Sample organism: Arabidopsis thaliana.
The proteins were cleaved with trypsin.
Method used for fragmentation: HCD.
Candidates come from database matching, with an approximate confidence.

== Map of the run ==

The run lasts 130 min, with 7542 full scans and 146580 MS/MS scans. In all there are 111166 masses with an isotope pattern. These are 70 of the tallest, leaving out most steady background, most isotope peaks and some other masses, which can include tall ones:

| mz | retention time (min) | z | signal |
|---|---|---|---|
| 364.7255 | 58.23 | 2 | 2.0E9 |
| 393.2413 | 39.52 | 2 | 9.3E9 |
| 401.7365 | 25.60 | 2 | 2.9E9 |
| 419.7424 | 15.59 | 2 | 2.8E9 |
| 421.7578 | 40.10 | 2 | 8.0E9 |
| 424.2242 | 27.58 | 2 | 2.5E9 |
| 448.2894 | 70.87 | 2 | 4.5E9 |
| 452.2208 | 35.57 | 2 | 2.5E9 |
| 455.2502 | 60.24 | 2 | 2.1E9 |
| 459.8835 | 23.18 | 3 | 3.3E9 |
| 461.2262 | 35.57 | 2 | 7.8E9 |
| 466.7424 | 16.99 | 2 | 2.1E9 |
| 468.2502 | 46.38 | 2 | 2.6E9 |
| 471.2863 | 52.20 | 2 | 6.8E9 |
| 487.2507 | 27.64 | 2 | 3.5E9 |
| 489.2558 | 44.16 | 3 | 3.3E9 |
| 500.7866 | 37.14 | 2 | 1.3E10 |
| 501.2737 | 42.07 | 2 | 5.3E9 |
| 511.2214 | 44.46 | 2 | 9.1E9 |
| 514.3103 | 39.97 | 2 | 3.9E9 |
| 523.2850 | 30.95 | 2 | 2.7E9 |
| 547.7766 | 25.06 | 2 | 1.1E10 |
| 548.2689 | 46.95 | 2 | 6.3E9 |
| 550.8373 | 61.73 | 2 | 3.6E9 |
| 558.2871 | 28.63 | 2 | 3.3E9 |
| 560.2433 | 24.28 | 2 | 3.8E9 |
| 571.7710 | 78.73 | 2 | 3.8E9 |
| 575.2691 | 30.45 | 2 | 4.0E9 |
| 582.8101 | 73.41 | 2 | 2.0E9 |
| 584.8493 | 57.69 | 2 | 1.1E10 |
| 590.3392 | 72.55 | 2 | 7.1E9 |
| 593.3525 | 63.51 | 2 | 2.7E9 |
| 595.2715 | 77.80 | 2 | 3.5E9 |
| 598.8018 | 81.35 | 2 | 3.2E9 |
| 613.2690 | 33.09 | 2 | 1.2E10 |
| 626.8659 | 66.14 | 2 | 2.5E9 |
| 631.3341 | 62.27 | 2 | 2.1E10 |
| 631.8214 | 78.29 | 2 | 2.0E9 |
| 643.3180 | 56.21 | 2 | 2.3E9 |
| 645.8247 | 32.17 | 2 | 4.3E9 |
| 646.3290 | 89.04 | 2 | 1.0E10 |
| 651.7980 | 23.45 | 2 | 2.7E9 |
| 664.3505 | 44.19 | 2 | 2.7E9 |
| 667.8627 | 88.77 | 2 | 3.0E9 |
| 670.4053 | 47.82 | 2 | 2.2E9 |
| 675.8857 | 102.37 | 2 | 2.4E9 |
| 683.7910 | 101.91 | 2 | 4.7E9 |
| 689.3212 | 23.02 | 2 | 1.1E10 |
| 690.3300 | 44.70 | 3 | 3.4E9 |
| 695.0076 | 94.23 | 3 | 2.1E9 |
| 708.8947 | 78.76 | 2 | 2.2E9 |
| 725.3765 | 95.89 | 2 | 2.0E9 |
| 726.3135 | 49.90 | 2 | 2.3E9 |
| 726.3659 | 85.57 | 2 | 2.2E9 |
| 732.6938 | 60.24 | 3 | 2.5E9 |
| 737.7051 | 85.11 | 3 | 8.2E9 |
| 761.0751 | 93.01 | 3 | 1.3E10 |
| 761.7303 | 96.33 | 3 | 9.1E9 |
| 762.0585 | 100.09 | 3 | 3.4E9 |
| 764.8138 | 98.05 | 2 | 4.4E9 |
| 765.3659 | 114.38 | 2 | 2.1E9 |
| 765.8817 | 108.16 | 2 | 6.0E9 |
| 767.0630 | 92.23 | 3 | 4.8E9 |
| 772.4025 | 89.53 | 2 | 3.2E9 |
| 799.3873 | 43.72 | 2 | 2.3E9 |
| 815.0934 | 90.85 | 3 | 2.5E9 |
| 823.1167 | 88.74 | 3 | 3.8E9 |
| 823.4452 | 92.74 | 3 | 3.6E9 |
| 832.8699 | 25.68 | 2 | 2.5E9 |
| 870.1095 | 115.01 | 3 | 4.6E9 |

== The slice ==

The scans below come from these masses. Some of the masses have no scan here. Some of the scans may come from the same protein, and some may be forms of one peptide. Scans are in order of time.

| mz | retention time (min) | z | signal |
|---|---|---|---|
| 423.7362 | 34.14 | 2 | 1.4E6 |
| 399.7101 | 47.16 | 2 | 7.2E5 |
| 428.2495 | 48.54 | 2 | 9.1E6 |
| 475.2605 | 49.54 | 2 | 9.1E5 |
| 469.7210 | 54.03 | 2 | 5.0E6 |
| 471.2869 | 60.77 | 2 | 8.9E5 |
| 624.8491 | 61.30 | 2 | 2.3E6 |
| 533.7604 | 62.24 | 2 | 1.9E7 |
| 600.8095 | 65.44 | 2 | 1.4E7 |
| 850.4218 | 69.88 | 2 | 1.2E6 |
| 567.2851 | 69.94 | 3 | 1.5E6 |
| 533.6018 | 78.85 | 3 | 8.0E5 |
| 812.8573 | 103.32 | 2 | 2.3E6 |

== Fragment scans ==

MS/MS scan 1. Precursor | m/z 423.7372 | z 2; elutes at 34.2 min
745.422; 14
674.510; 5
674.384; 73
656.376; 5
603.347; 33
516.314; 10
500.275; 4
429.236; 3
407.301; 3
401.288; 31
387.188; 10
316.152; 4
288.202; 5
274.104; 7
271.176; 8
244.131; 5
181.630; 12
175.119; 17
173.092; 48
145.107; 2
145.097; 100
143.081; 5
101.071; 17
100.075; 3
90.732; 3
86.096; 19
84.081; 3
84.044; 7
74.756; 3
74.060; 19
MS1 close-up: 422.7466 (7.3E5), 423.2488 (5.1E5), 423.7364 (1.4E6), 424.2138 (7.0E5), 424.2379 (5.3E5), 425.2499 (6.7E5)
Proposed peptides:
  TAASDLIR (0.99)
From: Dolichyl-diphosphooligosaccharide--protein glycosyltransferase 48 kDa subunit (OST48, Q944K2)
Peaks accounted for: 175.119 is y1 | 288.202 is y2 | 401.288 is y3 | 516.314 is y4 | 603.347 is y5 | 674.384 is y6 | 745.422 is y7 | 173.092 is b2 | 244.131 is b3 | 271.176 is y2-NH3 | 656.376 is y6-H2O | 74.060 is a1 | 145.097 is a2 | 143.081 is int. AA | 274.104 is int. ASD | 316.152 is int. SDL | 387.188 is int. ASDL | 429.236 is int. SDLI | 86.096 is immonium L/I

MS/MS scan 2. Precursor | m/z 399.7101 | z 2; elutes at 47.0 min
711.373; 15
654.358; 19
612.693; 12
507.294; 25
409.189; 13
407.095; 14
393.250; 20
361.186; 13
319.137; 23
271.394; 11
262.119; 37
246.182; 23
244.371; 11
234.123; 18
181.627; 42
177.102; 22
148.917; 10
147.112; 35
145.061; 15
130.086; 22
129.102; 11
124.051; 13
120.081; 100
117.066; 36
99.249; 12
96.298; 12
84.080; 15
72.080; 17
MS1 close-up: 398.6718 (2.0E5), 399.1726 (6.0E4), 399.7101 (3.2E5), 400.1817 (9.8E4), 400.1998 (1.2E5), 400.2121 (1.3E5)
Proposed peptides:
  SGFNFVK (0.99)
From: Appr-1-p processing enzyme family protein (At1g69340, Q94JV1)
Peaks accounted for: 147.112 is y1 | 246.182 is y2 | 393.250 is y3 | 507.294 is y4 | 654.358 is y5 | 711.373 is y6 | 145.061 is b2 | 129.102 is y1-H2O | 130.086 is y1-NH3 | 117.066 is a2 | 234.123 is int. FN-CO | 262.119 is int. FN | 319.137 is int. GFN | 361.186 is int. NFV | 409.189 is int. FNF | 72.080 is immonium V | 84.080 is immonium K-NH3 | 120.081 is immonium F

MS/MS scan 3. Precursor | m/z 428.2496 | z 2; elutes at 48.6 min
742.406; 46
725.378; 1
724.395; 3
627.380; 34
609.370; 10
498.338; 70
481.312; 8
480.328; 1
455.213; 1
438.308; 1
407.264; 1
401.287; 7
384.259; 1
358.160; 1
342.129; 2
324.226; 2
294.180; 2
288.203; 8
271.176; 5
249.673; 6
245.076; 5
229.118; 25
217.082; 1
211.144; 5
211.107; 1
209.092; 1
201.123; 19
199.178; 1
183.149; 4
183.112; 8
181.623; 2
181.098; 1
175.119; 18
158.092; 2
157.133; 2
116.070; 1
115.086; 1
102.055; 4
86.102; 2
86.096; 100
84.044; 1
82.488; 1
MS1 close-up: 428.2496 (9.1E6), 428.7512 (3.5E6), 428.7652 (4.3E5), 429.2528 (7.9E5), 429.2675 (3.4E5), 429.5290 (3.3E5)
Proposed peptides:
  IDEPLLR (0.99)
From: Major facilitator superfamily protein (MFS1, Q9SW40)
Peaks accounted for: 175.119 is y1 | 288.203 is y2 | 401.287 is y3 | 498.338 is y4 | 249.673 is y4++ | 627.380 is y5 | 742.406 is y6 | 229.118 is b2 | 358.160 is b3 | 455.213 is b4 | 158.092 is y1-NH3 | 271.176 is y2-NH3 | 384.259 is y3-NH3 | 480.328 is y4-H2O | 481.312 is y4-NH3 | 609.370 is y5-H2O | 724.395 is y6-H2O | 725.378 is y6-NH3 | 211.107 is b2-H2O | 201.123 is a2 | 183.149 is int. PL-CO | 211.144 is int. PL | 217.082 is int. DE-CO | 245.076 is int. DE | 324.226 is int. PLL | 342.129 is int. DEP | 84.044 is immonium E-H2O | 86.096 is immonium L/I | 102.055 is immonium E

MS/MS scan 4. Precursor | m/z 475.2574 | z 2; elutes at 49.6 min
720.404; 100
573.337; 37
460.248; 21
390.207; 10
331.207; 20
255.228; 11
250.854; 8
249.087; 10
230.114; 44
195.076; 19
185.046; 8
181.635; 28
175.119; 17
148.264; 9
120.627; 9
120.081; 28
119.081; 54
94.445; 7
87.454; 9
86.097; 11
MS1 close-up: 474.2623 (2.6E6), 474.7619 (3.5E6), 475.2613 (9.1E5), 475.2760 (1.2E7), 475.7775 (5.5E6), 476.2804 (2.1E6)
Proposed peptides:
  TQFLEVGR (0.99)
From: At3g05625 (At3g05625, Q8GUK5)
Peaks accounted for: 175.119 is y1 | 331.207 is y3 | 460.248 is y4 | 573.337 is y5 | 720.404 is y6 | 230.114 is b2 | 86.097 is immonium L/I | 120.081 is immonium F

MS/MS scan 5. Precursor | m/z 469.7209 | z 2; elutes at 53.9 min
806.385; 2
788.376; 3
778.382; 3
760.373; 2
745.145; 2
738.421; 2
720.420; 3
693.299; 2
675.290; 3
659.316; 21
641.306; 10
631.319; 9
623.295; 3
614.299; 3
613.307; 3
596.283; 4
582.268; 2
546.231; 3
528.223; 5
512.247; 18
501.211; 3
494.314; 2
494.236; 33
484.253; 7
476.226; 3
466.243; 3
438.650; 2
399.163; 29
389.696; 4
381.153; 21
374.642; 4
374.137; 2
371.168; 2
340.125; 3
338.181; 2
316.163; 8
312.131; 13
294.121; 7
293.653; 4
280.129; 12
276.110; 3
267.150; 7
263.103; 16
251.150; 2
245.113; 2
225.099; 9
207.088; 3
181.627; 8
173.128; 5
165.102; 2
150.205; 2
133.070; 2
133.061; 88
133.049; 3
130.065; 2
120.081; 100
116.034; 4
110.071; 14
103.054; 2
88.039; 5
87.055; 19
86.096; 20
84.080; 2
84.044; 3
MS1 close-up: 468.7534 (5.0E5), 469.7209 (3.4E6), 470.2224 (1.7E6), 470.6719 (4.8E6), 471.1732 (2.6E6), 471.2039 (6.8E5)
Proposed peptides:
  SSHSIFFN (0.98)
From: Dolichyl-diphosphooligosaccharide--protein glycosyltransferase 48 kDa subunit (OST48, Q944K2)
Peaks accounted for: 133.061 is y1 | 280.129 is y2 | 312.131 is b3 | 399.163 is b4 | 512.247 is b5 | 659.316 is b6 | 806.385 is b7 | 116.034 is y1-NH3 | 263.103 is y2-NH3 | 294.121 is b3-H2O | 381.153 is b4-H2O | 494.236 is b5-H2O | 641.306 is b6-H2O | 788.376 is b7-H2O | 371.168 is a4 | 484.253 is a5 | 631.319 is a6 | 207.088 is int. SH-H2O | 225.099 is int. SH | 338.181 is int. HSI | 86.096 is immonium L/I | 87.055 is immonium N | 110.071 is immonium H | 120.081 is immonium F

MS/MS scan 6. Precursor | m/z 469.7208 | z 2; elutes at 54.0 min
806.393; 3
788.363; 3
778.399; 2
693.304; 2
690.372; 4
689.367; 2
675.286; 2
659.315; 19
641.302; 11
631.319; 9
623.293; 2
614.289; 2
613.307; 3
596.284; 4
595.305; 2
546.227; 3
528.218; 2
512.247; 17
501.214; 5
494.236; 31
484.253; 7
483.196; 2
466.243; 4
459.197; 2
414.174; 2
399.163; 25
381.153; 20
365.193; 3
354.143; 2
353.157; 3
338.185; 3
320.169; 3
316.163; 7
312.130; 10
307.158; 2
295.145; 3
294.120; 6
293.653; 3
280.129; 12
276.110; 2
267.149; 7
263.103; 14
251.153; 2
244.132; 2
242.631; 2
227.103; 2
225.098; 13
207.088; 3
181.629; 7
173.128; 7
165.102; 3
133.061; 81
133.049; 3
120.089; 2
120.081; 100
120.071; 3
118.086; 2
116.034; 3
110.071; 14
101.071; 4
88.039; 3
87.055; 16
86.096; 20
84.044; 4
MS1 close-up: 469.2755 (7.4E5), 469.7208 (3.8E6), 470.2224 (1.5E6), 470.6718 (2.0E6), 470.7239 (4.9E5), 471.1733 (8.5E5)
The same precursor as scan 5 and at about the same time. Recurring here: that scan's b3, b4, b5, b6, y1 and y2.
Proposed peptides:
  SSHSIFFN (0.98)
From: Dolichyl-diphosphooligosaccharide--protein glycosyltransferase 48 kDa subunit (OST48, Q944K2)
Peaks accounted for: 133.061 is y1 | 280.129 is y2 | 312.130 is b3 | 399.163 is b4 | 512.247 is b5 | 659.315 is b6 | 116.034 is y1-NH3 | 263.103 is y2-NH3 | 294.120 is b3-H2O | 381.153 is b4-H2O | 494.236 is b5-H2O | 641.302 is b6-H2O | 484.253 is a5 | 631.319 is a6 | 207.088 is int. SH-H2O | 225.098 is int. SH | 267.149 is int. FF-CO | 295.145 is int. FF | 338.185 is int. HSI | 86.096 is immonium L/I | 87.055 is immonium N | 110.071 is immonium H | 120.081 is immonium F

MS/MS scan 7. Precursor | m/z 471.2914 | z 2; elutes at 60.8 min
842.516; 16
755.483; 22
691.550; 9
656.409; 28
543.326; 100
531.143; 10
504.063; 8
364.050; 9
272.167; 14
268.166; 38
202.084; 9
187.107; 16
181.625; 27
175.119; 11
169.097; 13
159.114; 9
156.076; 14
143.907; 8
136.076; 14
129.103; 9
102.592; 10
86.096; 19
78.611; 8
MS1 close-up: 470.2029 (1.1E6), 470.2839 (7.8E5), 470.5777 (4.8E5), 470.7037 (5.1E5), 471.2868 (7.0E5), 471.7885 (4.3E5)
Proposed peptides:
  VSVLPAISR (0.99)
From: Pentatricopeptide repeat-containing protein At5g48910 (PCMP-H38, Q9FI80)
Peaks accounted for: 175.119 is y1 | 543.326 is y5 | 272.167 is y5++ | 656.409 is y6 | 755.483 is y7 | 842.516 is y8 | 187.107 is b2 | 169.097 is b2-H2O | 268.166 is b3-H2O | 159.114 is a2 | 86.096 is immonium L/I

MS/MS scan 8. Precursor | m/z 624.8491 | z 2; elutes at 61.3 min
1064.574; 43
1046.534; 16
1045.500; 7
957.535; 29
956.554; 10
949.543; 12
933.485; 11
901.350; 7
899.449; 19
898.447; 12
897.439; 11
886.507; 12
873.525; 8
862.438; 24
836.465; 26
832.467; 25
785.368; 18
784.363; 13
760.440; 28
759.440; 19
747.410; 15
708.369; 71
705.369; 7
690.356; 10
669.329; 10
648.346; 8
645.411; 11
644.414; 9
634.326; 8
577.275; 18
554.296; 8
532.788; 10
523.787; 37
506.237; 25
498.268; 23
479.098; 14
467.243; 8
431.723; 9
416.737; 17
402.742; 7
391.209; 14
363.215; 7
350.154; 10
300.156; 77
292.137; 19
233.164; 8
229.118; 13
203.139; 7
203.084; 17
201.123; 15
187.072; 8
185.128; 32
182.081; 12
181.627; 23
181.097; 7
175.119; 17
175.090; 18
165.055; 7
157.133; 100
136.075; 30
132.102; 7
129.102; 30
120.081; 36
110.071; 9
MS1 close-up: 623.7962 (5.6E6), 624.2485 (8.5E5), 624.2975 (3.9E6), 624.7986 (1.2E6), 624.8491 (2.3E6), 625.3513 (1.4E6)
Proposed peptides:
  AIDLKPGHVDAL (0.99)
From: Uncharacterized TPR repeat-containing protein At1g05150 (At1g05150, O23052) (or a close relative)
Peaks accounted for: 132.102 is y1 | 203.139 is y2 | 554.296 is y5 | 708.369 is y7 | 836.465 is y8 | 949.543 is y9 | 1064.574 is y10 | 532.788 is y10++ | 185.128 is b2 | 300.156 is b3 | 832.467 is b8 | 416.737 is b8++ | 523.787 is b10++ | 690.356 is y7-H2O | 157.133 is a2 | 187.072 is int. DA | 201.123 is int. ID-CO | 229.118 is int. ID | 391.209 is int. PGHV | 506.237 is int. PGHVD | 577.275 is int. PGHVDA | 110.071 is immonium H

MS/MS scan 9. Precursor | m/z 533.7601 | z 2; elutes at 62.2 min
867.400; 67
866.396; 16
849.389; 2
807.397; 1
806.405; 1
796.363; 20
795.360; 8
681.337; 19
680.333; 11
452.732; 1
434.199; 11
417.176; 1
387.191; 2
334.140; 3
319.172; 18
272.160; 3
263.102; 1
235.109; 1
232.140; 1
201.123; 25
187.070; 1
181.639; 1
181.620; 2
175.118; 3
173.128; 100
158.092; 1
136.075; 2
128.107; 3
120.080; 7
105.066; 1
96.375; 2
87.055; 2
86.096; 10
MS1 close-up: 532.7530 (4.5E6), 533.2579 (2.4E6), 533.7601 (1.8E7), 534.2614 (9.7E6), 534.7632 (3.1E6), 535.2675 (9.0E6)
Proposed peptides:
  SIADFVDSGR (0.99)
From: Dolichyl-diphosphooligosaccharide--protein glycosyltransferase 48 kDa subunit (OST48, Q944K2)
Peaks accounted for: 175.118 is y1 | 232.140 is y2 | 319.172 is y3 | 434.199 is y4 | 680.333 is y6 | 795.360 is y7 | 866.396 is y8 | 201.123 is b2 | 272.160 is b3 | 387.191 is b4 | 158.092 is y1-NH3 | 417.176 is y4-NH3 | 173.128 is a2 | 187.070 is int. AD | 235.109 is int. DF-CO | 263.102 is int. DF | 334.140 is int. ADF | 86.096 is immonium L/I | 120.080 is immonium F

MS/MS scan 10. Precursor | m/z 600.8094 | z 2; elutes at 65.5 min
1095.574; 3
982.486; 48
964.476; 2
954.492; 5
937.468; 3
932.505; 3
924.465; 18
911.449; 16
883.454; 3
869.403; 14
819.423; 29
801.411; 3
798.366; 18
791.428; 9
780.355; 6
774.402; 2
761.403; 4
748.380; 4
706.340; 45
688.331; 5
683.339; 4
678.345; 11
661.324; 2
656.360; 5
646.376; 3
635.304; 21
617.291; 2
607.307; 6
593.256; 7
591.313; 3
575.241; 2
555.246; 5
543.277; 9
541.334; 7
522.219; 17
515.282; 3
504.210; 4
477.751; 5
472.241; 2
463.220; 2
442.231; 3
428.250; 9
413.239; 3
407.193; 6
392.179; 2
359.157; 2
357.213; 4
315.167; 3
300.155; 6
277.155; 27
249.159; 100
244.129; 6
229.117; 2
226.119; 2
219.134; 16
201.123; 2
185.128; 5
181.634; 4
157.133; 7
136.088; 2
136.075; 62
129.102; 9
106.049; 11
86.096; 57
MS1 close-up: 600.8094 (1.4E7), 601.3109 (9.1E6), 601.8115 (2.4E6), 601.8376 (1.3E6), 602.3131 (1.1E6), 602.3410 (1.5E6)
Proposed peptides:
  YIYDKDIAIS (0.99)
From: Probable mitochondrial-processing peptidase subunit beta, mitochondrial (MPPbeta, Q42290)
Peaks accounted for: 106.049 is y1 | 219.134 is y2 | 646.376 is y6 | 761.403 is y7 | 924.465 is y8 | 277.155 is b2 | 555.246 is b4 | 683.339 is b5 | 798.366 is b6 | 911.449 is b7 | 982.486 is b8 | 1095.574 is b9 | 201.123 is y2-H2O | 780.355 is b6-H2O | 964.476 is b8-H2O | 249.159 is a2 | 883.454 is a7 | 954.492 is a8 | 157.133 is int. IA-CO | 185.128 is int. IA | 229.117 is int. DI | 244.129 is int. DK | 300.155 is int. DIA | 357.213 is int. KDI | 359.157 is int. DKD | 392.179 is int. IYD | 407.193 is int. YDK | 413.239 is int. DIAI | 428.250 is int. KDIA | 472.241 is int. DKDI | 522.219 is int. YDKD | 86.096 is immonium L/I | 136.075 is immonium Y

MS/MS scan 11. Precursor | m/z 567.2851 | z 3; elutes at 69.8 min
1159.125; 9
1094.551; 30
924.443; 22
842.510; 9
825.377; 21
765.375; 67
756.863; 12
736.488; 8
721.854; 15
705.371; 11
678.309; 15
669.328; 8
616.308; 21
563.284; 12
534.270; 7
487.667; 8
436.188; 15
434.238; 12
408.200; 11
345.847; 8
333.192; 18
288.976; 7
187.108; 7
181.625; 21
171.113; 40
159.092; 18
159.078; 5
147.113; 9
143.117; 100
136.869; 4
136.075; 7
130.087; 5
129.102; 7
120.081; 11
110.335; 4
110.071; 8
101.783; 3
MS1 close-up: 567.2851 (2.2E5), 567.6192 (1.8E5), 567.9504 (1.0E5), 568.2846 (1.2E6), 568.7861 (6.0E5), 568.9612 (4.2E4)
Proposed peptides:
  AVSPNHGIVFDETWK (0.99)
From: Uncharacterized TPR repeat-containing protein At1g05150 (At1g05150, O23052) (or a close relative)
Peaks accounted for: 147.113 is y1 | 333.192 is y2 | 434.238 is y3 | 563.284 is y4 | 678.309 is y5 | 825.377 is y6 | 924.443 is y7 | 1094.551 is y9 | 616.308 is y10++ | 721.854 is y12++ | 765.375 is y13++ | 171.113 is b2 | 129.102 is y1-H2O | 130.087 is y1-NH3 | 756.863 is y13-NH3++ | 143.117 is a2 | 187.108 is int. VS | 110.071 is immonium H | 120.081 is immonium F | 159.092 is immonium W

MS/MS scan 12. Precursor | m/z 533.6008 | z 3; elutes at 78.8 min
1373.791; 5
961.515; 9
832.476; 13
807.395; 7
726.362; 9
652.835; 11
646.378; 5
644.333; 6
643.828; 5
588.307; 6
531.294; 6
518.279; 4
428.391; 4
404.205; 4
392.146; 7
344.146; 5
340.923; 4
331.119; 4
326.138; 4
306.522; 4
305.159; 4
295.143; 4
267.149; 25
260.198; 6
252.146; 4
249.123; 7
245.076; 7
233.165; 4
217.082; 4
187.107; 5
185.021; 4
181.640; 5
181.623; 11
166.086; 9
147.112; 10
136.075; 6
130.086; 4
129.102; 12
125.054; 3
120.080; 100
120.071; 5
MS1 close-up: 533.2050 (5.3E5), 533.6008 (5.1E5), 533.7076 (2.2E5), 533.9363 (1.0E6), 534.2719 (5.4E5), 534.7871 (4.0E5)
Proposed peptides:
  FFEDVESVKEELK (0.99)
From: Syntaxin-121 (SYP121, Q9ZSD4)
Peaks accounted for: 147.112 is y1 | 260.198 is y2 | 518.279 is y4 | 646.378 is y5 | 832.476 is y7 | 961.515 is y8 | 588.307 is y10++ | 652.835 is y11++ | 726.362 is y12++ | 295.143 is b2 | 129.102 is y1-H2O | 130.086 is y1-NH3 | 643.828 is y11-H2O++ | 267.149 is a2 | 187.107 is int. SV | 217.082 is int. ES | 245.076 is int. ED | 344.146 is int. EDV | 392.146 is int. FED | 120.080 is immonium F | 644.333 is y11-H2O++ 13C

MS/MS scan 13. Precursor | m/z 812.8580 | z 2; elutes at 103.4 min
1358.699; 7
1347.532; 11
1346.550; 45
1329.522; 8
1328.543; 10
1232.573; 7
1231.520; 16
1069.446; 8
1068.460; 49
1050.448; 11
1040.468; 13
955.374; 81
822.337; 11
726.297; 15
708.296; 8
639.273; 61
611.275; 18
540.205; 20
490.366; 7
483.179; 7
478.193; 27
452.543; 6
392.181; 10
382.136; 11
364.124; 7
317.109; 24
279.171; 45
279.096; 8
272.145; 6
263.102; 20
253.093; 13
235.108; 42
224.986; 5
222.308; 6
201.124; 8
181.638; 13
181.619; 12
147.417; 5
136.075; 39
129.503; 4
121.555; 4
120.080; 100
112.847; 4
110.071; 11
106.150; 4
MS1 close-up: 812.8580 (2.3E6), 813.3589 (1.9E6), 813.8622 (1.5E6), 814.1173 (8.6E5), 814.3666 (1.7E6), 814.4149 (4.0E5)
Proposed peptides:
  HDETGVSNDLYDFL (0.99)
From: Serine carboxypeptidase-like 49 (SCPL49, P32826)
Peaks accounted for: 279.171 is y2 | 253.093 is b2 | 382.136 is b3 | 483.179 is b4 | 540.205 is b5 | 639.273 is b6 | 955.374 is b9 | 478.193 is b9++ | 1068.460 is b10 | 1231.520 is b11 | 1346.550 is b12 | 364.124 is b3-H2O | 708.296 is b7-H2O | 822.337 is b8-H2O | 1050.448 is b10-H2O | 1328.543 is b12-H2O | 1329.522 is b12-NH3 | 611.275 is a6 | 1040.468 is a10 | 235.108 is int. DF-CO | 263.102 is int. DF | 279.096 is int. YD | 317.109 is int. SND | 392.181 is int. DLY | 110.071 is immonium H | 120.080 is immonium F | 136.075 is immonium Y

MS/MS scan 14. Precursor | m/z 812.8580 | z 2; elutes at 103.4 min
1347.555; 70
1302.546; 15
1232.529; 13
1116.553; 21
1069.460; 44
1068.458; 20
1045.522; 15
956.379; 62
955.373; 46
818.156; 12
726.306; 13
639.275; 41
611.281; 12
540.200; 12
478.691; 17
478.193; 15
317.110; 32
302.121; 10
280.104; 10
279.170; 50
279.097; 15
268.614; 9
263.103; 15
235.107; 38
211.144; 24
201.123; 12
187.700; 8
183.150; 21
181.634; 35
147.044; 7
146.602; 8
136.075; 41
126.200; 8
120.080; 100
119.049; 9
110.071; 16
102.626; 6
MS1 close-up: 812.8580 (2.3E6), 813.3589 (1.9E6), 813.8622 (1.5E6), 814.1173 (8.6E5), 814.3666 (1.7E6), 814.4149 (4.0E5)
Same precursor as scan 13 and at about the same time. The peaks in common include that scan's b5, b6, b9, b9++, b10 and y2.
Proposed peptides:
  HDETGVSNDLYDFL (0.90)
From: Serine carboxypeptidase-like 49 (SCPL49, P32826)
Peaks accounted for: 279.170 is y2 | 540.200 is b5 | 639.275 is b6 | 726.306 is b7 | 955.373 is b9 | 478.193 is b9++ | 1068.458 is b10 | 611.281 is a6 | 317.110 is int. SND | 110.071 is immonium H | 120.080 is immonium F | 136.075 is immonium Y | 478.691 is b9++ 13C

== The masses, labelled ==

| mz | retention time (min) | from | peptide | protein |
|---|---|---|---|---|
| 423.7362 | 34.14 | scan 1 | TAASDLIR | OST48 |
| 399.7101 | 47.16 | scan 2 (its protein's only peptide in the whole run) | SGFNFVK | Appr-1-p processing enzyme family protein (Q94JV1) (rests on one peptide) |
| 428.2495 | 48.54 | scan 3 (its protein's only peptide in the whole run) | IDEPLLR | MFS1 (rests on one peptide) |
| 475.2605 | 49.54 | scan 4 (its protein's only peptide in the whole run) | TQFLEVGR | At3g05625 (Q8GUK5) (rests on one peptide) |
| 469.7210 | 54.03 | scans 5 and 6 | SSHSIFFN | OST48 |
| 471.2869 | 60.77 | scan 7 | VSVLPAISR | PCMP-H38 |
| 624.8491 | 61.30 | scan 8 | AIDLKPGHVDAL | At1g05150 (or a close relative) |
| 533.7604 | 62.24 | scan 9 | SIADFVDSGR | OST48 |
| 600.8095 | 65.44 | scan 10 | YIYDKDIAIS | MPPbeta |
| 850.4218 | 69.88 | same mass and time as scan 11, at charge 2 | AVSPNHGIVFDETWK | At1g05150 (or a close relative) |
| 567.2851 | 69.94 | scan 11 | AVSPNHGIVFDETWK | At1g05150 (or a close relative) |
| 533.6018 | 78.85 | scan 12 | FFEDVESVKEELK | SYP121 |
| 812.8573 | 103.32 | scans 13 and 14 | HDETGVSNDLYDFL | SCPL49 |

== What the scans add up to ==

- Scans 1, 5, 6 and 9: 3 peptides of Dolichyl-diphosphooligosaccharide--protein glycosyltransferase 48 kDa subunit (OST48, Q944K2). These scans cover residues 44-51, 101-110 and 118-125 of its 437 residues.
- Scans 8 and 11: 2 peptides of Uncharacterized TPR repeat-containing protein At1g05150 (At1g05150, O23052). These scans cover residues 133-147 and 404-415 of its 808 residues. Each could also come from a close relative.